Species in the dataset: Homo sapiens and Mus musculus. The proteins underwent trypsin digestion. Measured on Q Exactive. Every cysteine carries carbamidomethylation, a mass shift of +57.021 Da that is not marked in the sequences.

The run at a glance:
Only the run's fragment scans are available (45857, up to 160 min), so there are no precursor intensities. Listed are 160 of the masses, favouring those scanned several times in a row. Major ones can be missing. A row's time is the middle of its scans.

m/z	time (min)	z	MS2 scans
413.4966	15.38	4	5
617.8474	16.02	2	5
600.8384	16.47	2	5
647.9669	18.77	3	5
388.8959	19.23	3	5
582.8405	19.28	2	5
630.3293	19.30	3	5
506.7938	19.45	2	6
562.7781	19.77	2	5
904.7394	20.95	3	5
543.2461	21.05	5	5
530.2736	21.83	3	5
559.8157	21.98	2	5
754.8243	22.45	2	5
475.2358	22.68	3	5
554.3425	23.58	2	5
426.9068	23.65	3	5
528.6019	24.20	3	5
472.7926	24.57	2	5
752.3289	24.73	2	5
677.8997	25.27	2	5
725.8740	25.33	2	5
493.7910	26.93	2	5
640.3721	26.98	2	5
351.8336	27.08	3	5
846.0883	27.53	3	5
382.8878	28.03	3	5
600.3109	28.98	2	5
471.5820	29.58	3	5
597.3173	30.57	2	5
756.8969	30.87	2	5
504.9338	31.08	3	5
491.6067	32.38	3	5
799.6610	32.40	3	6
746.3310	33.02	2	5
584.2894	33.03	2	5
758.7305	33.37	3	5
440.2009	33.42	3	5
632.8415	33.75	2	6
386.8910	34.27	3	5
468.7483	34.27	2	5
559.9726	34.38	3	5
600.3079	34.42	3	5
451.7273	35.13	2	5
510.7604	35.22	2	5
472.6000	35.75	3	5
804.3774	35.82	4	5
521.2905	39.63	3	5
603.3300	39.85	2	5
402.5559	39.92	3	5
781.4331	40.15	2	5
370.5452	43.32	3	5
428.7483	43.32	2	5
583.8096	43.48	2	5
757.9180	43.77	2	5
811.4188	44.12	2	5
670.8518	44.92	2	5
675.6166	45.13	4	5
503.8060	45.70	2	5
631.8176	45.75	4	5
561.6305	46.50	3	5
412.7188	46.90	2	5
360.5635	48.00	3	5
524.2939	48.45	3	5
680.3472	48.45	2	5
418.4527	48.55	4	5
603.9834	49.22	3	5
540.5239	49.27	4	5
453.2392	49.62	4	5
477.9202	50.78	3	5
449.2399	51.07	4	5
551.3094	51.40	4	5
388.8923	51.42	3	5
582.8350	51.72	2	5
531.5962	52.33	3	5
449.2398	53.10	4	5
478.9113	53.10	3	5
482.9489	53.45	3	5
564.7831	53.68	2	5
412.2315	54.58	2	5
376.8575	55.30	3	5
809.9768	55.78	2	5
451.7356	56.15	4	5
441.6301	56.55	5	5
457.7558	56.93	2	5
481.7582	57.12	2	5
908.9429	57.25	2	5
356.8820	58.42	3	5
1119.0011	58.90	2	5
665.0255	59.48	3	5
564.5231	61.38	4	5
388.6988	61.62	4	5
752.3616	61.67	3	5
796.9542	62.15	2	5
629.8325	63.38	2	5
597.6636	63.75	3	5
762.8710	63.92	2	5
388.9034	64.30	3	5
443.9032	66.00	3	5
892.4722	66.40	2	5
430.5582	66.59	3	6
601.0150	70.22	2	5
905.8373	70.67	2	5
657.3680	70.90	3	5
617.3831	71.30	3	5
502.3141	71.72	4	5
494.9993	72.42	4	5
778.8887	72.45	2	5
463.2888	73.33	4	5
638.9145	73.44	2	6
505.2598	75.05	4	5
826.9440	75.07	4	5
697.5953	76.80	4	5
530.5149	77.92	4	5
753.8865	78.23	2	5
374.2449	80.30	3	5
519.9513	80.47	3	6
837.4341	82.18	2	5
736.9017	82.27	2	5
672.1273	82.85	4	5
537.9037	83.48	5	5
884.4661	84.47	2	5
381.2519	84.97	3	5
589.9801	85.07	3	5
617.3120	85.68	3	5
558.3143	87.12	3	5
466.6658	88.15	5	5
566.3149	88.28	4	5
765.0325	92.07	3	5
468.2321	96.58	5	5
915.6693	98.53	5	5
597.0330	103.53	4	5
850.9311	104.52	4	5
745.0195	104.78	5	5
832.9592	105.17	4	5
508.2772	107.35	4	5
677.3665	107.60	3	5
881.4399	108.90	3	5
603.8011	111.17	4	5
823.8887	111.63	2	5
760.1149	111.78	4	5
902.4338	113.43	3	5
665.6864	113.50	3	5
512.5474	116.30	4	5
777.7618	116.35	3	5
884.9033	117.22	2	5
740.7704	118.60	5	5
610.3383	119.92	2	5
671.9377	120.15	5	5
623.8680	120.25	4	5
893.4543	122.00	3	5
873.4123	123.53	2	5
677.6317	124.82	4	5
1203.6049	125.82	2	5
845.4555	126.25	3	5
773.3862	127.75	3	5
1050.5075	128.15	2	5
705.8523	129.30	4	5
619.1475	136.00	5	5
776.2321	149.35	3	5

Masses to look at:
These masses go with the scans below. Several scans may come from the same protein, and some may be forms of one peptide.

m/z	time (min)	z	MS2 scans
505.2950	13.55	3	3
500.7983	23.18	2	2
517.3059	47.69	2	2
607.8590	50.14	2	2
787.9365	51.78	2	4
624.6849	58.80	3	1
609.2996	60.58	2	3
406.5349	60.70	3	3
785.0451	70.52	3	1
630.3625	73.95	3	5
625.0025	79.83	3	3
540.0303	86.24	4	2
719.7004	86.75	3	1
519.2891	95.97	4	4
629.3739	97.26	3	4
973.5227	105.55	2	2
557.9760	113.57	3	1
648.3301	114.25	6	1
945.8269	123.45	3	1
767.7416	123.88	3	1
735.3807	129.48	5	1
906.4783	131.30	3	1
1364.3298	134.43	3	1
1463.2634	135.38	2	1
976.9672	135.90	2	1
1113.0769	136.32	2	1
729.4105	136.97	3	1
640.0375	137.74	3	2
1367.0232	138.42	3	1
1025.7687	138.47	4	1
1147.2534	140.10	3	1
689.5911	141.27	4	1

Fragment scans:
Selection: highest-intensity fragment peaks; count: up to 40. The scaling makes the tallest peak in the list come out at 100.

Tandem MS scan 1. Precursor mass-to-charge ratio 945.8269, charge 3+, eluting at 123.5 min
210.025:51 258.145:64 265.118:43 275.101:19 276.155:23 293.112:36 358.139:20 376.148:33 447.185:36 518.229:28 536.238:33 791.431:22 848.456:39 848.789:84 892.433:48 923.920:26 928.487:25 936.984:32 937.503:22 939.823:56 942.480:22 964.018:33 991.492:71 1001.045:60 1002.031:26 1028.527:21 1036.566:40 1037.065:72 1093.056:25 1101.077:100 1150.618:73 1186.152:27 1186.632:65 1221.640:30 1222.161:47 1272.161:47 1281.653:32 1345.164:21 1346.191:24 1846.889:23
Fragment assignments: y2 at 276.155, y16 2+ at 936.984, y17 2+ at 1001.045, y18 2+ at 1036.566, y19 2+ at 1101.077, y20 2+ at 1150.618, y21 2+ at 1186.152, y22 2+ at 1221.640, y23 2+ at 1272.161, y23 3+ at 848.456, b2 at 293.112, b5 at 536.238, b24 2+ at 1345.164, y2-H2O at 258.145, y16-NH3 2+ at 928.487, b2-H2O at 275.101, b3-H2O at 376.148, b4-H2O at 447.185, b5-H2O at 518.229, b19-NH3 2+ at 1028.527, a2 at 265.118, precursor-H2O 3+ at 939.823, y23 3+ isotope at 848.789, y18 2+ isotope at 1037.065
Leading candidate: EYTAAVEAKQVAQQEAQRAQFLVEK
Assignment confidence: probable, 90%

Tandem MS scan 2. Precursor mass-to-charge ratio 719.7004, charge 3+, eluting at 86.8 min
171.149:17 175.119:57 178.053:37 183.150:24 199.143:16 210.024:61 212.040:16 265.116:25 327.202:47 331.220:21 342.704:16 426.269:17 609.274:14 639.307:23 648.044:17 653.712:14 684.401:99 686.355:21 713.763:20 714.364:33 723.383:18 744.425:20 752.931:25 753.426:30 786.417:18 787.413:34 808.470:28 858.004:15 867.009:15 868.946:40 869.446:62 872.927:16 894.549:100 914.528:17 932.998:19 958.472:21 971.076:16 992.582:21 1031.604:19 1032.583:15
Fragment assignments: y1 at 175.119, y6 at 684.401, y6 2+ at 342.704, y9 at 1031.604, y12 2+ at 723.383, y14 2+ at 787.413, y15 2+ at 868.946, y16 2+ at 932.998, a2 at 265.116, y15 2+ isotope at 869.446
Leading candidate: EYKYGAHNYHPLPVALER
Assignment confidence: probable, 90%

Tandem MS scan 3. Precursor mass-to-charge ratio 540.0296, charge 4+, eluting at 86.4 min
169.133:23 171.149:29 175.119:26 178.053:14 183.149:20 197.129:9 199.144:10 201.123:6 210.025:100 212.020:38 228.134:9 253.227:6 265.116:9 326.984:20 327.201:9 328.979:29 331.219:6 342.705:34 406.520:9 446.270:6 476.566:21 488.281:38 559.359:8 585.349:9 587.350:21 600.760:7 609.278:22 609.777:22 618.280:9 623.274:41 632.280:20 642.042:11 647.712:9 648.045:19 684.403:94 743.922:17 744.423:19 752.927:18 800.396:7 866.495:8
The same neutral mass as scan 2, at another charge and at about the same time. Shared peaks include that scan's y1, y6 and y6 2+.
Fragment assignments: y1 at 175.119, y4 at 488.281, y5 at 587.350, y6 at 684.403, y6 2+ at 342.705, b10 2+ at 632.280, a2 at 265.116
Leading candidate: EYKYGAHNYHPLPVALER
Assignment confidence: probable, 90%

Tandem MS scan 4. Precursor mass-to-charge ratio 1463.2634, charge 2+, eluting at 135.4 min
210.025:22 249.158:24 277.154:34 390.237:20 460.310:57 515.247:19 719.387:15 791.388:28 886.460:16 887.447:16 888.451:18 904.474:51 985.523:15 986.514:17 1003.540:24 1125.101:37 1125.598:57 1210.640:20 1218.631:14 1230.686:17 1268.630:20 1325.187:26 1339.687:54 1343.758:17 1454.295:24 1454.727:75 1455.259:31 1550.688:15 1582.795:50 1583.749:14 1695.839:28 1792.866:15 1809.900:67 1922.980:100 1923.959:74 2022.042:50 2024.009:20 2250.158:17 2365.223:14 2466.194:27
Fragment assignments: y4 at 460.310, y7 at 719.387, y11 at 1210.640, y12 at 1339.687, y13 at 1454.727, y14 at 1582.795, y15 at 1695.839, y16 at 1809.900, y17 at 1922.980, y18 at 2022.042, y20 2+ at 1125.101, y23 2+ at 1268.630, y24 2+ at 1325.187, b2 at 277.154, b3 at 390.237, b7 at 791.388, b8 at 904.474, b9 at 1003.540, b11 at 1230.686, b12 at 1343.758, b22 at 2466.194, y16-NH3 at 1792.866, b8-H2O at 886.460, b8-NH3 at 887.447, b9-H2O at 985.523, b9-NH3 at 986.514, a2 at 249.158, b8-NH3 isotope at 888.451, y20 2+ isotope at 1125.598
Leading candidate: IYLTADNLVLNLQDESFTRGSDSLIK
Assignment confidence: confident, 99%

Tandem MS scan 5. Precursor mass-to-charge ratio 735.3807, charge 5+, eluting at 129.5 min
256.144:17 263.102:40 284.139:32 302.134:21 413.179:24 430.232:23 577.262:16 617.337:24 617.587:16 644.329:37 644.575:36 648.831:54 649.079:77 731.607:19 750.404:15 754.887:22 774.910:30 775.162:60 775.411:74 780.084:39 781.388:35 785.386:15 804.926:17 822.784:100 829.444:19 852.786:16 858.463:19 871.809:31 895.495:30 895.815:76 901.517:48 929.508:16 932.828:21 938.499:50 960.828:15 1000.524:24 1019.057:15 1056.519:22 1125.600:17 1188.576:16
Fragment assignments: y4 at 430.232, y8 at 858.463, y9 at 929.508, y22 3+ at 822.784, y23 3+ at 871.809, y24 3+ at 895.495, y25 3+ at 938.499, y26 3+ at 1000.524, b2 at 263.102, b5 at 577.262, int(PWE) at 413.179
Leading candidate: FDLNSPWEAFPVYRQPPESLKLEAGDKKPDAK
Assignment confidence: probable, 90%

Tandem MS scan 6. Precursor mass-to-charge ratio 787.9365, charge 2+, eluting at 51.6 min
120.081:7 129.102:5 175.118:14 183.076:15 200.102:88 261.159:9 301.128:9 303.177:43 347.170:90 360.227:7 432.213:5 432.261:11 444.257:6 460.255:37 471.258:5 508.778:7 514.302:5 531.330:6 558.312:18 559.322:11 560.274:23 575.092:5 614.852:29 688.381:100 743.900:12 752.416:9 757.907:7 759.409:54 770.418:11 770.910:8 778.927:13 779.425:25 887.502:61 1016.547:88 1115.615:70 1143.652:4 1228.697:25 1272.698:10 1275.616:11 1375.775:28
Fragment assignments: y1 at 175.118, y2 at 303.177, y4 at 560.274, y6 at 759.409, y8 at 1016.547, y8 2+ at 508.778, y9 at 1115.615, y9 2+ at 558.312, y10 at 1228.697, y10 2+ at 614.852, y11 at 1375.775, y12 2+ at 752.416, b2 at 200.102, b3 at 347.170, b4 at 460.255, b5 at 559.322, b8 at 887.502, b10 at 1143.652, b11 at 1272.698, y12-NH3 2+ at 743.900, b2-NH3 at 183.076, a4 at 432.261, a5 at 531.330, precursor-H2O 2+ at 778.927, precursor-NH3 2+ at 779.425, int(FL) at 261.159, int(FLV) at 360.227, immonium F at 120.081
Leading candidate: AQFLVEKAKQEQR
Assignment confidence: confident, 99%

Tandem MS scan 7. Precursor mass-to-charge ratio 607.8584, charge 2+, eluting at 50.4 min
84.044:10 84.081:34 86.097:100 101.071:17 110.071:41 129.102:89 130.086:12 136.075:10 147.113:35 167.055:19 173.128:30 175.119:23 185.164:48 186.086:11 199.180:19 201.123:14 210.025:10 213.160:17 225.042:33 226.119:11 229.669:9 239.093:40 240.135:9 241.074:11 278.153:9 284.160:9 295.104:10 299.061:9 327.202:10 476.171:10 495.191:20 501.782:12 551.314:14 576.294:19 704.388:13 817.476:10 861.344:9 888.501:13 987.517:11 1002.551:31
Fragment assignments: y1 at 147.113, y5 at 576.294, y6 at 704.388, y7 at 817.476, y8 at 888.501, y9 at 1002.551, y9 2+ at 501.782, y10 2+ at 551.314, b2 at 213.160, b3 at 327.202, y1-H2O at 129.102, y1-NH3 at 130.086, a2 at 185.164, immonium Q-NH3 at 84.044, immonium K-NH3 at 84.081, immonium L/I at 86.097, immonium Q at 101.071
Leading candidate: IVNALKSQVDK
Assignment confidence: confident, 99%

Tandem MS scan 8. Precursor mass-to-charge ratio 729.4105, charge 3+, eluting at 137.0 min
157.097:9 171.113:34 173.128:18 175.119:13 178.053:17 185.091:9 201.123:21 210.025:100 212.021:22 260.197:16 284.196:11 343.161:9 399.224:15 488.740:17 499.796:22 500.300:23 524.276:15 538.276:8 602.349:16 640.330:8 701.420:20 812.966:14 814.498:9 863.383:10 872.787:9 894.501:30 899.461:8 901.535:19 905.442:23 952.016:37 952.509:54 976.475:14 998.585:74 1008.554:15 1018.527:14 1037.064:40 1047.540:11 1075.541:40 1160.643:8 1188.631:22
Fragment assignments: y2 at 260.197, y5 at 602.349, y6 at 701.420, y7 at 814.498, y8 at 901.535, y9 at 998.585, y9 2+ at 499.796, y14 2+ at 812.966, y15 2+ at 894.501, y16 2+ at 952.016, y17 2+ at 1008.554, y18 2+ at 1037.064, b2 at 171.113, b3 at 284.196, b4 at 399.224, b8 at 976.475, b8 2+ at 488.740, b9 at 1075.541, b9 2+ at 538.276, b10 at 1188.631, a9 at 1047.540, int(PS-CO) at 157.097, int(SI-CO) at 173.128, int(PS) at 185.091, int(SI) at 201.123, int(VNE) at 343.161, int(PSIVNE) at 640.330, y9 2+ isotope at 500.300
Leading candidate: LGLDYEERVLPSIVNEVLK
Assignment confidence: confident, 99%

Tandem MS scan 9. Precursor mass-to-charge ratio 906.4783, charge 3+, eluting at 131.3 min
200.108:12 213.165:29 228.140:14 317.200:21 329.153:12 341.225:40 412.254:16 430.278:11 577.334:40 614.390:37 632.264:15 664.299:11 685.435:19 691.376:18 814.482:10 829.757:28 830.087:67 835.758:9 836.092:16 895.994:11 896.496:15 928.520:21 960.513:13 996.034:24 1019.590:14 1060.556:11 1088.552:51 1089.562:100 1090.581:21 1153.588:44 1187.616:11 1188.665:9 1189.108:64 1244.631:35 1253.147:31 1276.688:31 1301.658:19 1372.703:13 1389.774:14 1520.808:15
Fragment assignments: y5 at 577.334, y6 at 691.376, y9 at 1019.590, y12 at 1276.688, y13 at 1389.774, y14 at 1520.808, y17 2+ at 895.994, y18 2+ at 960.513, y19 2+ at 996.034, y20 2+ at 1060.556, y22 2+ at 1153.588, y23 2+ at 1189.108, y24 3+ at 835.758, b4 at 412.254, y24-NH3 2+ at 1244.631, y24 3+ isotope at 836.092, y17 2+ isotope at 896.496
Leading candidate: IVQAEGEAEAAKMLGEALSKNPGYIK
Assignment confidence: confident, 99%

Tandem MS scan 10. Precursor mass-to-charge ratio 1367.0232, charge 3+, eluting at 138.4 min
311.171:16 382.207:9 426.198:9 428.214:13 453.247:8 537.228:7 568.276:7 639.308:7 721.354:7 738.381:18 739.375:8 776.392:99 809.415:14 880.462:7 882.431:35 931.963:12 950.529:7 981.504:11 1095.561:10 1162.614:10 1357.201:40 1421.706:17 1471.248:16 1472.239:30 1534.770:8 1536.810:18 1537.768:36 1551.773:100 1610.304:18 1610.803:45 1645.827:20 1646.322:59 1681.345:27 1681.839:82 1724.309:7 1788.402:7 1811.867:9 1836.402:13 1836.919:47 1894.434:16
Fragment assignments: y13 at 1551.773, y13 2+ at 776.392, y15 2+ at 882.431, y16 2+ at 931.963, y17 2+ at 981.504, y25 2+ at 1357.201, y26 2+ at 1421.706, y27 2+ at 1471.248, y29 2+ at 1610.304, y30 2+ at 1645.827, y31 2+ at 1681.345, y34 2+ at 1836.402, b4 at 428.214, b6 at 639.308, b7 at 738.381, b8 at 809.415, b9 at 880.462, y13-NH3 at 1534.770, b7-NH3 at 721.354, int(PNV) at 311.171, int(PNVA) at 382.207, int(DPNV) at 426.198, int(PNVAA) at 453.247, y29 2+ isotope at 1610.803, y30 2+ isotope at 1646.322, y31 2+ isotope at 1681.839, y34 2+ isotope at 1836.919
Leading candidate: ALQDPNVAAFMVEPIQGEAGVVVPDPGYLMGVRELCTR
Assignment confidence: probable, 90%

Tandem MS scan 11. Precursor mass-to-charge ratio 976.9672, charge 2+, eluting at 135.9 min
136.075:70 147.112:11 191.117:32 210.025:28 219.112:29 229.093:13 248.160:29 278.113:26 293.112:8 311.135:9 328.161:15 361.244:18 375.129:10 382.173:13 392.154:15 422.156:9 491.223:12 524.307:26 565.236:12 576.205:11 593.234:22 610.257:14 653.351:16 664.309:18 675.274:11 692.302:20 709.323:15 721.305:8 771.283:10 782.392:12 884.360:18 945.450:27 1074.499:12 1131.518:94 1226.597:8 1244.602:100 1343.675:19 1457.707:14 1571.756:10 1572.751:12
Fragment assignments: y1 at 147.112, y2 at 248.160, y3 at 361.244, y4 at 524.307, y5 at 653.351, y6 at 782.392, y7 at 945.450, y8 at 1074.499, y9 at 1131.518, y10 at 1244.602, y11 at 1343.675, y12 at 1457.707, y13 at 1571.756, b2 at 219.112, b3 at 382.173, b5 at 610.257, b6 at 709.323, y10-H2O at 1226.597, b5-NH3 at 593.234, b6-NH3 at 692.302, a2 at 191.117, int(NN) at 229.093, int(YN) at 278.113, int(EY) at 293.112, int(NNV) at 328.161, int(YNN) at 392.154, int(EYE) at 422.156, int(YNNV) at 491.223, immonium Y at 136.075, y13 isotope at 1572.751
Leading candidate: AFYNNVLGEYEEYITK
Assignment confidence: confident, 99%

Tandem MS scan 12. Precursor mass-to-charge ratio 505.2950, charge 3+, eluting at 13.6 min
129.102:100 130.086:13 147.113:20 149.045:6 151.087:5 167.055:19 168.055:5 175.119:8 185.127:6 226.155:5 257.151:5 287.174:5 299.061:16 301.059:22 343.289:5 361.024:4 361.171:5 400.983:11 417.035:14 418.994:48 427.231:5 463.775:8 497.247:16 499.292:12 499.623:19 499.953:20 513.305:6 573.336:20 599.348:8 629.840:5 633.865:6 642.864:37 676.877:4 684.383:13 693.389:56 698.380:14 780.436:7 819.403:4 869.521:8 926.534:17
Fragment assignments: y1 at 147.113, y6 at 573.336, y6 2+ at 287.174, y9 at 869.521, y10 at 926.534, y10 2+ at 463.775, y11 2+ at 513.305, y13 2+ at 599.348, y14 2+ at 642.864, y15 2+ at 693.389, b15 2+ at 684.383, y1-H2O at 129.102, y1-NH3 at 130.086, y14-H2O 2+ at 633.865, precursor-H2O 3+ at 499.292, precursor-NH3 3+ at 499.623, int(PK) at 226.155, int(TSAT) at 361.171, int(PSGGK) at 427.231, precursor-NH3 3+ isotope at 499.953
Leading candidate: KTSATVGPKAPSGGKK
Assignment confidence: confident, 99%

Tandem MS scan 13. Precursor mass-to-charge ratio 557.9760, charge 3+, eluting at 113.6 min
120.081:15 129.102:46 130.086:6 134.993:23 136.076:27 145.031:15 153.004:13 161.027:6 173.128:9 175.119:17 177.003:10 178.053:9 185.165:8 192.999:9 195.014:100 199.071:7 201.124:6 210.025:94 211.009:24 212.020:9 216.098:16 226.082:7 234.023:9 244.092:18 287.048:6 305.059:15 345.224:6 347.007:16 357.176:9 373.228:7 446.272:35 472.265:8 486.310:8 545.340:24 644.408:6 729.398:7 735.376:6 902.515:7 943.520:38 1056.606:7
Fragment assignments: y1 at 175.119, y3 at 345.224, y4 at 446.272, y5 at 545.340, y6 at 644.408, y9 at 943.520, y9 2+ at 472.265, y10 at 1056.606, b2 at 244.092, b3 at 357.176, b6 at 729.398, b2-H2O at 226.082, a2 at 216.098, int(LMK) at 373.228, int(LMKL) at 486.310
Leading candidate: NELMKLPSDVVTAVR
Assignment confidence: confident, 99%

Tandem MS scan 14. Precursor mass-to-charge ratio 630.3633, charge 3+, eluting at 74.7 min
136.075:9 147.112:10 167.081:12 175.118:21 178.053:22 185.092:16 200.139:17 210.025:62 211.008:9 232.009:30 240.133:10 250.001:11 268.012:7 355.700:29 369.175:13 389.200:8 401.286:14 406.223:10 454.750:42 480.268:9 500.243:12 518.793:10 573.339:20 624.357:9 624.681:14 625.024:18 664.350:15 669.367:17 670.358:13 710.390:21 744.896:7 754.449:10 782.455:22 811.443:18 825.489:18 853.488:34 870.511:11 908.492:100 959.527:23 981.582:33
Fragment assignments: y1 at 175.118, y3 at 401.286, y5 at 573.339, y6 at 710.390, y6 2+ at 355.700, y7 at 811.443, y7 2+ at 406.223, y8 at 908.492, y8 2+ at 454.750, y9 2+ at 518.793, b6 at 669.367, b7 at 782.455, b8 at 853.488, b9 at 981.582, b14 2+ at 744.896, a8 at 825.489, precursor-H2O 3+ at 624.357, precursor-NH3 3+ at 624.681, int(AK) at 200.139
Leading candidate: LRDNGLLAKPTHGDIIR
Assignment confidence: confident, 99%

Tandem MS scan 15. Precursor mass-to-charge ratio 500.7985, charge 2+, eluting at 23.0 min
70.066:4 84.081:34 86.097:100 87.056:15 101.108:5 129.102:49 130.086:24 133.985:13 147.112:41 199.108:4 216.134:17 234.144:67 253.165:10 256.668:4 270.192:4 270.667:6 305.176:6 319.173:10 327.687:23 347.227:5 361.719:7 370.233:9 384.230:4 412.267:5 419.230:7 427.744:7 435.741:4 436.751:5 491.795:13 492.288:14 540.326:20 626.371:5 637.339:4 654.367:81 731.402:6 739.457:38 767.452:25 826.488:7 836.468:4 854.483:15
Fragment assignments: y1 at 147.112, y2 at 234.144, y3 at 347.227, y7 at 731.402, b2 at 270.192, b4 at 412.267, b5 at 540.326, b5 2+ at 270.667, b6 at 654.367, b6 2+ at 327.687, b7 at 767.452, b7 2+ at 384.230, b8 at 854.483, b8 2+ at 427.744, y1-H2O at 129.102, y1-NH3 at 130.086, y2-H2O at 216.134, y8-NH3 2+ at 435.741, b2-NH3 at 253.165, b6-NH3 at 637.339, b6-NH3 2+ at 319.173, b8-H2O at 836.468, b8-NH3 2+ at 419.230, a6 at 626.371, a7 at 739.457, a8 at 826.488, precursor-H2O 2+ at 491.795, precursor-NH3 2+ at 492.288, immonium K-NH3 at 84.081, immonium L/I at 86.097, immonium N at 87.056, immonium K at 101.108
Leading candidate: IRAAQNISK
Assignment confidence: confident, 99%

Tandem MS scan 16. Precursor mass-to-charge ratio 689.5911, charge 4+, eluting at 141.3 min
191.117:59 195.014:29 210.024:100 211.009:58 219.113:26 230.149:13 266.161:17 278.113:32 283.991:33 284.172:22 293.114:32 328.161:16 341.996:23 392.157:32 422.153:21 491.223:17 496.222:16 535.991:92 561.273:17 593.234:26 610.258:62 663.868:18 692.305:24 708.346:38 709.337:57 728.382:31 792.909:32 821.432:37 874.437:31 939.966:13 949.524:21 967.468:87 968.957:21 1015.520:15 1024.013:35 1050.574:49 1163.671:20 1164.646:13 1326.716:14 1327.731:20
Relative to scan 11, this peptide measures about 802.42 Da heavier. The peaks in common include that scan's b2, b5 and b6. Shifted by that mass: that scan's y1 to 949.524 (y7 here), y2 to 1050.574 (y8 here), y3 to 1163.671 (y9 here), y4 to 1326.716 (y10 here).
Fragment assignments: y2 at 284.172, y4 at 561.273, y5 at 708.346, y6 at 821.432, y7 at 949.524, y8 at 1050.574, y9 at 1163.671, y10 at 1326.716, y10 2+ at 663.868, y11 2+ at 728.382, y12 2+ at 792.909, y13 2+ at 874.437, y15 2+ at 967.468, y16 2+ at 1024.013, b2 at 219.113, b4 at 496.222, b5 at 610.258, b6 at 709.337, y2-H2O at 266.161, b5-NH3 at 593.234, b6-NH3 at 692.305, a2 at 191.117, int(TK) at 230.149, int(YN) at 278.113, int(EY) at 293.114, int(NNV) at 328.161, int(YNN) at 392.157, int(EYE) at 422.153, int(YNNV) at 491.223, y10 isotope at 1327.731
Leading candidate: AFYNNVLGEYEEYITKLFNYHK
Assignment confidence: confident, 99%

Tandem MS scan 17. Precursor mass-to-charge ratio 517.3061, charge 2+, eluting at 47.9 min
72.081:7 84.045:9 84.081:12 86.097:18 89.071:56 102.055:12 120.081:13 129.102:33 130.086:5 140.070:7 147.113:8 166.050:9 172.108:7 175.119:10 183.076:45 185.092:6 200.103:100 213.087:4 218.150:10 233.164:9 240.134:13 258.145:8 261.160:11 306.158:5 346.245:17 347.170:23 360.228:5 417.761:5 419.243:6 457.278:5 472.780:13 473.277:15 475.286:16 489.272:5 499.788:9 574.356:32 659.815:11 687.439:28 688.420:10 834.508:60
Compared with scan 6, the neutral mass is about 541.26 Da lighter. The peaks in common include that scan's b2 and b3. Shifted by that mass: that scan's y6 to 218.150 (y2 here), y8 to 475.286 (y4 here), y9 to 574.356 (y5 here), y10 to 687.439 (y6 here), y11 to 834.508 (y7 here).
Fragment assignments: y1 at 147.113, y2 at 218.150, y3 at 346.245, y4 at 475.286, y5 at 574.356, y6 at 687.439, y7 at 834.508, y7 2+ at 417.761, b2 at 200.103, b3 at 347.170, y1-H2O at 129.102, y1-NH3 at 130.086, y4-H2O at 457.278, y8-H2O 2+ at 472.780, y8-NH3 2+ at 473.277, b2-NH3 at 183.076, a2 at 172.108, int(FL-CO) at 233.164, int(EK-H2O) at 240.134, int(EK) at 258.145, int(FL) at 261.160, int(FLV) at 360.228, int(FLVE) at 489.272, immonium V at 72.081, immonium E-H2O at 84.045, immonium K-NH3 at 84.081, immonium L/I at 86.097, immonium E at 102.055, immonium F at 120.081
Leading candidate: AQFLVEKAK
Assignment confidence: confident, 99%

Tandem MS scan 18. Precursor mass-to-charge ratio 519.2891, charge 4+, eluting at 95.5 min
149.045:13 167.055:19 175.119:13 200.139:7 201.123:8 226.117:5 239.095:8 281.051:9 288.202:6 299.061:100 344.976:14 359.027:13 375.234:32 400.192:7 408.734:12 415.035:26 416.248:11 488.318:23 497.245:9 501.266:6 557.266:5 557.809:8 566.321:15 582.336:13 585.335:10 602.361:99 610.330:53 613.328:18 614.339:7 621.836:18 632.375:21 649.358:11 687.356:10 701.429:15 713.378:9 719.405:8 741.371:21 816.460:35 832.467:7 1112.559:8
Fragment assignments: y1 at 175.119, y2 at 288.202, y3 at 375.234, y4 at 488.318, y5 at 602.361, y6 at 701.429, y7 at 832.467, b4 at 416.248, b10 2+ at 501.266, b11 2+ at 557.809, b12 2+ at 621.836, b13 2+ at 687.356, y5-NH3 at 585.335, b8-NH3 at 741.371, b12-NH3 2+ at 613.328, int(IS) at 201.123
Leading candidate: KISSPTGSKDLQMVNISLR
Assignment confidence: confident, 99%
Probably mixed in: NREPLMPSPQFIK, 3+, precursor 519.61. Ions: b3 at 400.192, b4 at 497.245, b5 at 610.330, y5 at 632.375, y6 at 719.405, y7 at 816.460

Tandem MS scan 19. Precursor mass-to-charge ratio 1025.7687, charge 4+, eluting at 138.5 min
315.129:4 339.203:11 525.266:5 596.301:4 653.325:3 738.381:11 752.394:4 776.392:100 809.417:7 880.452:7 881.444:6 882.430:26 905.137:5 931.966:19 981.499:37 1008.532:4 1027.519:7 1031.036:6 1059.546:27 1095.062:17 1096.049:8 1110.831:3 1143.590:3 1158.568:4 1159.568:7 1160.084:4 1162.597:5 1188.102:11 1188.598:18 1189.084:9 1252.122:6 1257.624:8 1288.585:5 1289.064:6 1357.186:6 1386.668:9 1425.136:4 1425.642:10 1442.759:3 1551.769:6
Fragment assignments: y13 at 1551.769, y13 2+ at 776.392, y15 2+ at 882.430, y16 2+ at 931.966, y17 2+ at 981.499, y18 2+ at 1031.036, y19 2+ at 1059.546, y20 2+ at 1095.062, y21 2+ at 1159.568, y22 2+ at 1188.102, y23 2+ at 1252.122, y25 2+ at 1357.186, y25 3+ at 905.137, b5 at 525.266, b7 at 738.381, b8 at 809.417, b9 at 880.452, b10 at 1027.519, b11 at 1158.568, b12 at 1257.624, b13 at 1386.668, int(QGE) at 315.129, int(PIQ) at 339.203, int(PIQGEA) at 596.301, y22 2+ isotope at 1188.598
Leading candidate: ALQDPNVAAFMVEPIQGEAGVVVPDPGYLMGVRELCTR isolated at M+1
Assignment confidence: probable, 90%

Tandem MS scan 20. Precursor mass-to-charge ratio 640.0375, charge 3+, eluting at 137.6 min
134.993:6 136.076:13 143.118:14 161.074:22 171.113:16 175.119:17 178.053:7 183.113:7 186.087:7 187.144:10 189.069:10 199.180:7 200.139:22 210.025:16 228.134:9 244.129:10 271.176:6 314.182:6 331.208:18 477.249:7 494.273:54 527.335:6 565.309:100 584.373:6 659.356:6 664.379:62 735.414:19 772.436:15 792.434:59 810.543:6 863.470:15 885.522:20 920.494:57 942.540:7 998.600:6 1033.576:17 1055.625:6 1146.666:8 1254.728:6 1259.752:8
Fragment assignments: y1 at 175.119, y3 at 331.208, y4 at 494.273, y5 at 565.309, y6 at 664.379, y7 at 735.414, y8 at 792.434, y9 at 863.470, y10 at 920.494, y11 at 1033.576, y12 at 1146.666, y13 at 1259.752, b2 at 189.069, b7 at 659.356, b8 at 772.436, b9 at 885.522, b10 at 998.600, b11 at 1055.625, b14 at 1254.728, y3-NH3 at 314.182, y4-NH3 at 477.249, a2 at 161.074, int(LG-CO) at 143.118, int(LG) at 171.113, int(GAG) at 186.087, int(GAV) at 228.134, immonium Y at 136.076
Leading candidate: GMGTALKLLLGAGAVAYGVR
Assignment confidence: confident, 99%

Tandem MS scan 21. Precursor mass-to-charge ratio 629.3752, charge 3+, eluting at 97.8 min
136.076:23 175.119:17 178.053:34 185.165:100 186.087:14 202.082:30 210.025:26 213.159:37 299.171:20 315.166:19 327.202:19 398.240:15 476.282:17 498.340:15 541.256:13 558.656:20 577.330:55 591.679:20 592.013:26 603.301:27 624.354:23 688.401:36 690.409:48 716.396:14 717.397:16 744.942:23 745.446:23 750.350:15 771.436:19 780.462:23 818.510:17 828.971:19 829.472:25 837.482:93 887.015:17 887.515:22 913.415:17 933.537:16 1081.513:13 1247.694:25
Against scan 7, this peptide measures about 671.40 Da heavier. Recurring here: that scan's b2 and b3. Shifted by that mass, divided by the ion's charge: scan 7's y1 to 818.510 (y7 here), y5 to 1247.694 (y11 here), y9 2+ to 837.482 (y15 2+ here), y10 2+ to 887.015 (y16 2+ here).
Fragment assignments: y1 at 175.119, y4 at 476.282, y5 at 577.330, y6 at 690.409, y7 at 818.510, y8 at 933.537, y11 at 1247.694, y11 2+ at 624.354, y12 2+ at 688.401, y13 2+ at 744.942, y14 2+ at 780.462, y15 2+ at 837.482, y15 3+ at 558.656, y16 2+ at 887.015, y16 3+ at 591.679, b2 at 213.159, b3 at 327.202, b4 at 398.240, y15-NH3 2+ at 828.971, a2 at 185.165, int(NA) at 186.087, int(NAL) at 299.171, int(SQV) at 315.166, y16 3+ isotope at 592.013, y13 2+ isotope at 745.446, y15-NH3 2+ isotope at 829.472, y16 2+ isotope at 887.515
Leading candidate: IVNALKSQVDKLTLTSR
Assignment confidence: confident, 99%

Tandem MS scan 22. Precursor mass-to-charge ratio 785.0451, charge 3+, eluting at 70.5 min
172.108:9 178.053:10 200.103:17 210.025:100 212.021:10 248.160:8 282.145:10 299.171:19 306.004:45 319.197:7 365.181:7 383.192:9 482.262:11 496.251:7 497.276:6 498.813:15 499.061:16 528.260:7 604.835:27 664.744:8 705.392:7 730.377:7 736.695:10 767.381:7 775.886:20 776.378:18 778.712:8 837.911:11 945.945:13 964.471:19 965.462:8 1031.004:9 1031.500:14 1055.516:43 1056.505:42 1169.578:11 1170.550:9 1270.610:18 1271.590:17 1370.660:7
Fragment assignments: y7 at 705.392, y10 at 964.471, y16 2+ at 837.911, y18 2+ at 945.945, y20 2+ at 1031.004, y21 3+ at 736.695, b10-H2O at 1031.500, b13-H2O at 1370.660, precursor-H2O 3+ at 778.712
Leading candidate: GSFGLTDTRNTTHGSDSVVSASR isolated at M+1
Assignment confidence: possible, 60%

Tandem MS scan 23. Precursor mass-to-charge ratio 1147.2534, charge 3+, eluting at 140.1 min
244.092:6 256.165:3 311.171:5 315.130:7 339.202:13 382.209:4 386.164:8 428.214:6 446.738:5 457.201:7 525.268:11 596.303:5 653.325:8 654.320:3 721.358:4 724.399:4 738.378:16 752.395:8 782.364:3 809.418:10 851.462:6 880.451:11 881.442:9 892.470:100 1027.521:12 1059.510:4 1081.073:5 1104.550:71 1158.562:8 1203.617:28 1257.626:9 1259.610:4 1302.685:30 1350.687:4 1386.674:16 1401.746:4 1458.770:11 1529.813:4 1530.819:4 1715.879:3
Against scan 10, the neutral mass is about 659.31 Da lighter. The peaks in common include that scan's b4, b7, b8 and b9. Moved by the same mass, divided by the ion's charge: scan 10's y13 to 892.470 (y8 here), y13 2+ to 446.738 (y8 2+ here).
Fragment assignments: y8 at 892.470, y8 2+ at 446.738, y10 at 1104.550, y11 at 1203.617, y12 at 1302.685, y13 at 1401.746, y14 at 1458.770, y15 at 1529.813, y17 at 1715.879, b4 at 428.214, b5 at 525.268, b7 at 738.378, b8 at 809.418, b9 at 880.451, b10 at 1027.521, b11 at 1158.562, b12 at 1257.626, b13 at 1386.674, b7-NH3 at 721.358, int(QD) at 244.092, int(GVV) at 256.165, int(PNV) at 311.171, int(QGE) at 315.130, int(PIQ) at 339.202, int(PNVA) at 382.209, int(QGEA) at 386.164, int(PIQGEA) at 596.303, y15 isotope at 1530.819
Leading candidate: ALQDPNVAAFMVEPIQGEAGVVVPDPGYLMGVR
Assignment confidence: confident, 99%

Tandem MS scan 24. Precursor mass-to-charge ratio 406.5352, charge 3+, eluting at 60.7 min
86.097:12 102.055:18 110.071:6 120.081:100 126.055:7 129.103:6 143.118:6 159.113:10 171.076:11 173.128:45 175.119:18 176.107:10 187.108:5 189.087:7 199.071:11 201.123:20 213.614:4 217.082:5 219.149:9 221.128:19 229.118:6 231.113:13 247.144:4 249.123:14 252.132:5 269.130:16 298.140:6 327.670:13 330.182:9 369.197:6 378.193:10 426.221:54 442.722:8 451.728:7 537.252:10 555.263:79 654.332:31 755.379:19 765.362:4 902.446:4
Fragment assignments: y1 at 175.119, y3 at 369.197, y4 at 426.221, y4 2+ at 213.614, y5 at 555.263, y6 at 654.332, y6 2+ at 327.670, y7 at 755.379, y7 2+ at 378.193, y8 at 902.446, y8 2+ at 451.728, b2 at 217.082, y5-H2O at 537.252, y5-H2O 2+ at 269.130, y8-H2O 2+ at 442.722, b2-H2O at 199.071, b3-H2O at 298.140, a1 at 102.055, a2 at 189.087, int(SV-CO) at 159.113, int(TV-CO) at 173.128, int(SV) at 187.108, int(TV) at 201.123, int(VF-CO) at 219.149, int(FT-CO) at 221.128, int(VE) at 229.118, int(FT-H2O) at 231.113, int(VF) at 247.144, int(FT) at 249.123, immonium H at 110.071, immonium F at 120.081
Leading candidate: ESVFTVEGGHR
Assignment confidence: confident, 99%

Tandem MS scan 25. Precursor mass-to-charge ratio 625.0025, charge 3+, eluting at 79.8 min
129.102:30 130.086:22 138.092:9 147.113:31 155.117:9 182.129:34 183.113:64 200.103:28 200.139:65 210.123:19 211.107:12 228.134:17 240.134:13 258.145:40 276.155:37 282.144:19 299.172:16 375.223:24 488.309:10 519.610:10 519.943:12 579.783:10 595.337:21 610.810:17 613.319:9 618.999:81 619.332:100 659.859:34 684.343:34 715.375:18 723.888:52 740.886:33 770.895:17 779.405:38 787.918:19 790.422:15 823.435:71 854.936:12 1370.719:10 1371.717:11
Fragment assignments: y1 at 147.113, y2 at 276.155, y3 at 375.223, y4 at 488.309, y10 2+ at 595.337, y11 2+ at 659.859, y12 2+ at 723.888, y13 2+ at 787.918, y14 2+ at 823.435, b2 at 228.134, b3 at 299.172, y1-H2O at 129.102, y1-NH3 at 130.086, y2-H2O at 258.145, y12-NH3 2+ at 715.375, y13-NH3 2+ at 779.405, b2-H2O at 210.123, b2-NH3 at 211.107, b3-NH3 at 282.144, b11-H2O 2+ at 610.810, b13-H2O 2+ at 740.886, b14-H2O 2+ at 790.422, b15-H2O 2+ at 854.936, a2 at 200.139, precursor-H2O 3+ at 618.999, precursor-NH3 3+ at 619.332, int(AQ) at 200.103
Leading candidate: QVAQQEAQRAQFLVEK
Assignment confidence: confident, 99%

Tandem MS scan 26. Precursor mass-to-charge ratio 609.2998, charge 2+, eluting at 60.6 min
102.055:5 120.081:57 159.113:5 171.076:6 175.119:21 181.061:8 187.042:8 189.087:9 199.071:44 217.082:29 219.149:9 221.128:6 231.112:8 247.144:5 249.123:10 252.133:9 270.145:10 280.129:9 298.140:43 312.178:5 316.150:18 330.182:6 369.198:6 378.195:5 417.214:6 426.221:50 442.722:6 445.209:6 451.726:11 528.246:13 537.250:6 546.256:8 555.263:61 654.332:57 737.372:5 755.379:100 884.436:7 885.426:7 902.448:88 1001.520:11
The same neutral mass as scan 24, in a different charge state and at about the same time. Recurring here: that scan's y3, y4, y5, y6, y7, y7 2+, y8 and y8 2+.
Fragment assignments: y1 at 175.119, y2 at 312.178, y3 at 369.198, y4 at 426.221, y5 at 555.263, y6 at 654.332, y7 at 755.379, y7 2+ at 378.195, y8 at 902.448, y8 2+ at 451.726, y9 at 1001.520, b2 at 217.082, b3 at 316.150, y5-H2O at 537.250, y7-H2O at 737.372, y8-H2O at 884.436, y8-NH3 at 885.426, y8-H2O 2+ at 442.722, b2-H2O at 199.071, b3-H2O at 298.140, b4-H2O at 445.209, b5-H2O at 546.256, a1 at 102.055, a2 at 189.087, int(VF-CO) at 219.149, int(FT-CO) at 221.128, int(FT-H2O) at 231.112, int(VF) at 247.144, int(FT) at 249.123, immonium F at 120.081
Leading candidate: ESVFTVEGGHR
Assignment confidence: confident, 99%

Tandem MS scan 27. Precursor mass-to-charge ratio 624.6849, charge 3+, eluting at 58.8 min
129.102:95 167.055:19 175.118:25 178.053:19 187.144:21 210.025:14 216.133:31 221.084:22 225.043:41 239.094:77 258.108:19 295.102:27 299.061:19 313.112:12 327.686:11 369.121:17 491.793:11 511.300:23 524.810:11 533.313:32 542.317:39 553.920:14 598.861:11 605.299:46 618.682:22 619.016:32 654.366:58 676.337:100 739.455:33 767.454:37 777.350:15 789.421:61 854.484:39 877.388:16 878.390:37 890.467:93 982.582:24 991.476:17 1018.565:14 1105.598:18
Against scan 15, the neutral mass is about 871.45 Da heavier. The peaks in common include that scan's b6, b6 2+, b7 and b8. Shifted by that mass: that scan's y1 to 1018.565 (y9 here), y2 to 1105.598 (y10 here).
Fragment assignments: y1 at 175.118, y5 at 605.299, y6 at 676.337, y7 at 789.421, y8 at 890.467, y9 at 1018.565, y10 at 1105.598, b6 at 654.366, b6 2+ at 327.686, b7 at 767.454, b8 at 854.484, b9 at 982.582, b9 2+ at 491.793, b10 2+ at 542.317, b11 2+ at 598.861, b10-H2O 2+ at 533.313, a7 at 739.455, precursor-H2O 3+ at 618.682, precursor-NH3 3+ at 619.016, int(SK) at 216.133
Leading candidate: IRAAQNISKTIATSQNR
Assignment confidence: confident, 99%

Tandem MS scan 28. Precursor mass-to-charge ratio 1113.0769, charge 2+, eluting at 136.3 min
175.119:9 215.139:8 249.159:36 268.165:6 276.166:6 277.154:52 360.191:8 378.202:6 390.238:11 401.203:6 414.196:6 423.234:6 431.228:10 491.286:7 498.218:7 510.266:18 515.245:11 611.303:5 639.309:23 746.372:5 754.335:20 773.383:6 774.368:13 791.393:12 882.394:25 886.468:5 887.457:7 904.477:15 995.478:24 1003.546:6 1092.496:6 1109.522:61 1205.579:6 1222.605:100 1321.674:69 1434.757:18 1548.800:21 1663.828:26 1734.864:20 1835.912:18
Relative to scan 4, the neutral mass is about 700.37 Da lighter. The peaks in common include that scan's b2, b3, b7, b8 and b9. Moved by the same mass: that scan's y11 to 510.266 (y4 here), y12 to 639.309 (y5 here), y15 to 995.478 (y8 here), y16 to 1109.522 (y9 here), y17 to 1222.605 (y10 here).
Fragment assignments: y1 at 175.119, y2 at 276.166, y3 at 423.234, y4 at 510.266, y5 at 639.309, y6 at 754.335, y7 at 882.394, y8 at 995.478, y9 at 1109.522, y10 at 1222.605, y11 at 1321.674, y12 at 1434.757, y13 at 1548.800, y14 at 1663.828, y15 at 1734.864, y16 at 1835.912, b2 at 277.154, b3 at 390.238, b4 at 491.286, b7 at 791.393, b8 at 904.477, b9 at 1003.546, y9-NH3 at 1092.496, y10-NH3 at 1205.579, b7-H2O at 773.383, b7-NH3 at 774.368, b8-H2O at 886.468, b8-NH3 at 887.457, a2 at 249.159, int(LT) at 215.139, int(YLT-H2O) at 360.191, int(YLT) at 378.202, int(LTAD) at 401.203, int(ADNL) at 414.196
Leading candidate: IYLTADNLVLNLQDESFTR
Assignment confidence: confident, 99%

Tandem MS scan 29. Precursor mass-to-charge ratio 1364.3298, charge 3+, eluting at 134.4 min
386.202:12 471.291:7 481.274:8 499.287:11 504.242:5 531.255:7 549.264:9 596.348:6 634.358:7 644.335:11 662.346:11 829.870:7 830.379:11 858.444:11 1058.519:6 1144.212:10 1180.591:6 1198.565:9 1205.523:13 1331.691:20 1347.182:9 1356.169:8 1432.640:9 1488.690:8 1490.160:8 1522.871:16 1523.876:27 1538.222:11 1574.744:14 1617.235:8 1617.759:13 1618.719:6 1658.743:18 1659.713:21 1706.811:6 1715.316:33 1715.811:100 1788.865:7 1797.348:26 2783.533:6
Fragment assignments: y8 at 830.379, y16 at 1658.743, y16 2+ at 829.870, y27 2+ at 1488.690, y28 2+ at 1538.222, y30 2+ at 1617.235, y32 2+ at 1715.316, b5 at 386.202, b6 at 499.287, b7 at 662.346, y32-NH3 2+ at 1706.811, b6-H2O at 481.274, b7-H2O at 644.335, b17-H2O at 1715.811, a6 at 471.291, a7 at 634.358
Leading candidate: ALSGGLYPVSAVLCDDDIMLTIKPGEHGSTYGGNPLGCR
Assignment confidence: possible, 60%

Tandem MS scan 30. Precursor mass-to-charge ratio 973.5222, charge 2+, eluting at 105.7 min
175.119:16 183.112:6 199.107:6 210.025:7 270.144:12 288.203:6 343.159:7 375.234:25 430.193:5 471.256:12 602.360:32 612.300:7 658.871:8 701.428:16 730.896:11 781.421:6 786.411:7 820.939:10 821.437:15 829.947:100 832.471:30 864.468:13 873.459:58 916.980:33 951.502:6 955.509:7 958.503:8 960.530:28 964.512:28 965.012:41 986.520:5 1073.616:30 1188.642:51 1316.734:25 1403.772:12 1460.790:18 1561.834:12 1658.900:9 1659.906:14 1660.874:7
Against scan 18, this peptide measures about 128.10 Da lighter. Recurring here: that scan's y1, y2, y3, y5, y6 and y7.
Fragment assignments: y1 at 175.119, y2 at 288.203, y3 at 375.234, y5 at 602.360, y6 at 701.428, y7 at 832.471, y8 at 960.530, y9 at 1073.616, y10 at 1188.642, y11 at 1316.734, y11 2+ at 658.871, y12 at 1403.772, y13 at 1460.790, y13 2+ at 730.896, y14 at 1561.834, y14 2+ at 781.421, y15 at 1658.900, y15 2+ at 829.947, y16 2+ at 873.459, y17 2+ at 916.980, b10 at 986.520, b15 2+ at 786.411, y15-H2O 2+ at 820.939, y15-NH3 2+ at 821.437, b2-H2O at 183.112, b3-H2O at 270.144, b7-H2O at 612.300, precursor-H2O 2+ at 964.512, precursor-NH3 2+ at 965.012, int(PT) at 199.107, int(SPTG) at 343.159, int(PTGSK) at 471.256, y15 isotope at 1659.906
Leading candidate: ISSPTGSKDLQMVNISLR
Assignment confidence: confident, 99%

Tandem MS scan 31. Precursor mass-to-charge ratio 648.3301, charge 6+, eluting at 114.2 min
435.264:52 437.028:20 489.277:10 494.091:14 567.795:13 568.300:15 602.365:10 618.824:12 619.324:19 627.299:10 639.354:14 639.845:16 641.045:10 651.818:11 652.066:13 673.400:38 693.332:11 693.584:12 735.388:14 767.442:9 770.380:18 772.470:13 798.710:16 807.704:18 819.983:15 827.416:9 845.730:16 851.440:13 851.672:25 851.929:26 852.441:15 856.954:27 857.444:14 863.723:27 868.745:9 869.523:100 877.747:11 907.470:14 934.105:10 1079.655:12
Fragment assignments: y4 at 489.277, y5 at 602.365, y6 at 673.400, y7 at 772.470, y8 at 869.523, y8 2+ at 435.264, y10 at 1079.655
Leading candidate: TVQGPPTSDDIFEREYKYGAHNYHPLPVALERGK
Assignment confidence: possible, 60%

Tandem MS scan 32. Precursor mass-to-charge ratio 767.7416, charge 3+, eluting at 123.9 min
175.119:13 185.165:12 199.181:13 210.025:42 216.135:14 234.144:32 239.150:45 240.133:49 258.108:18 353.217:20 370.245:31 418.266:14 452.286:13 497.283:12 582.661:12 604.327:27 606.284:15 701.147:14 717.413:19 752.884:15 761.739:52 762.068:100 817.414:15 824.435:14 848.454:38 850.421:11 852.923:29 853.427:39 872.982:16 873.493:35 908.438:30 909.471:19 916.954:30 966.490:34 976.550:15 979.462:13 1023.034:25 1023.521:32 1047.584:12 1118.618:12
Fragment assignments: y2 at 234.144, y4 at 418.266, y6 at 604.327, y7 at 717.413, y8 at 848.454, y9 at 976.550, y10 at 1047.584, y11 at 1118.618, y15 2+ at 752.884, y16 2+ at 817.414, y17 2+ at 852.923, y18 2+ at 916.954, y19 2+ at 966.490, y20 2+ at 1023.034, b3 at 370.245, y2-H2O at 216.135, y18-NH3 2+ at 908.438, b2-H2O at 239.150, b2-NH3 at 240.133, b3-NH3 at 353.217, b4-NH3 at 452.286, precursor-H2O 3+ at 761.739, precursor-NH3 3+ at 762.068, int(AEG) at 258.108, y17 2+ isotope at 853.427
Leading candidate: QKIVQAEGEAEAAKMLGEALSK
Assignment confidence: confident, 99%

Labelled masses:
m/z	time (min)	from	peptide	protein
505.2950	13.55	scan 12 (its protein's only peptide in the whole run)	KTSATVGPKAPSGGKK	H2AX (rests on one peptide)
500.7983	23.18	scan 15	IRAAQNISK	PHB2
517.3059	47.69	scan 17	AQFLVEKAK	PHB2
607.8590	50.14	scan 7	IVNALKSQVDK	OAT
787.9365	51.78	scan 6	AQFLVEKAKQEQR	PHB2
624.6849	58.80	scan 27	IRAAQNISKTIATSQNR	PHB2
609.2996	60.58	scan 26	ESVFTVEGGHR	PHB2
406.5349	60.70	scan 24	ESVFTVEGGHR	PHB2
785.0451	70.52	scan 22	GSFGLTDTRNTTHGSDSVVSASR isolated at M+1 (uncertain)	NME6, if the peptide is right
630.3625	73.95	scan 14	LRDNGLLAKPTHGDIIR	OAT
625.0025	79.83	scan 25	QVAQQEAQRAQFLVEK	PHB2
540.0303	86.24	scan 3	EYKYGAHNYHPLPVALER	OAT
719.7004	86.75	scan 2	EYKYGAHNYHPLPVALER	OAT
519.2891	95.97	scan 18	KISSPTGSKDLQMVNISLR	PHB2
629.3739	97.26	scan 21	IVNALKSQVDKLTLTSR	OAT
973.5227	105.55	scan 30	ISSPTGSKDLQMVNISLR	PHB2
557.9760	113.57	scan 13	NELMKLPSDVVTAVR	OAT
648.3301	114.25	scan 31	TVQGPPTSDDIFEREYKYGAHNYHPLPVALERGK (uncertain)	OAT, if the peptide is right
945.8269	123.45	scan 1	EYTAAVEAKQVAQQEAQRAQFLVEK	PHB2
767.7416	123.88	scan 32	QKIVQAEGEAEAAKMLGEALSK	PHB2
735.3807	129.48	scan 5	FDLNSPWEAFPVYRQPPESLKLEAGDKKPDAK	NDUFS3
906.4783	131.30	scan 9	IVQAEGEAEAAKMLGEALSKNPGYIK	PHB2
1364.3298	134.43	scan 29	ALSGGLYPVSAVLCDDDIMLTIKPGEHGSTYGGNPLGCR (uncertain)	OAT, if the peptide is right
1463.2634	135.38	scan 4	IYLTADNLVLNLQDESFTRGSDSLIK	PHB2
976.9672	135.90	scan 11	AFYNNVLGEYEEYITK	OAT
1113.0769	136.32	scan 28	IYLTADNLVLNLQDESFTR	PHB2
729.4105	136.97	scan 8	LGLDYEERVLPSIVNEVLK	PHB2
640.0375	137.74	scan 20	GMGTALKLLLGAGAVAYGVR	PHB2
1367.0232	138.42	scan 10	ALQDPNVAAFMVEPIQGEAGVVVPDPGYLMGVRELCTR	OAT
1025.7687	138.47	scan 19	ALQDPNVAAFMVEPIQGEAGVVVPDPGYLMGVRELCTR isolated at M+1	OAT
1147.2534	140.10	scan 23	ALQDPNVAAFMVEPIQGEAGVVVPDPGYLMGVR	OAT
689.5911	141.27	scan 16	AFYNNVLGEYEEYITKLFNYHK	OAT

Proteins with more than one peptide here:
- Scans 1, 4, 6, 8, 9, 15, 17, 18, 20, 24, 25, 26, 27, 28, 30 and 32: 15 peptides of Prohibitin-2 (PHB2, Q99623). These scans cover residues 18-48, 89-107, 124-142, 192-250 and 254-296 of its 299 residues.
- Scans 2, 3, 7, 10, 11, 13, 14, 16, 19, 21 and 23: 9 peptides of Ornithine aminotransferase, mitochondrial (OAT, P04181). These scans cover residues 47-64, 97-135, 218-255, 358-372 and 397-413 of its 439 residues. Scans 29 and 31 may belong here too.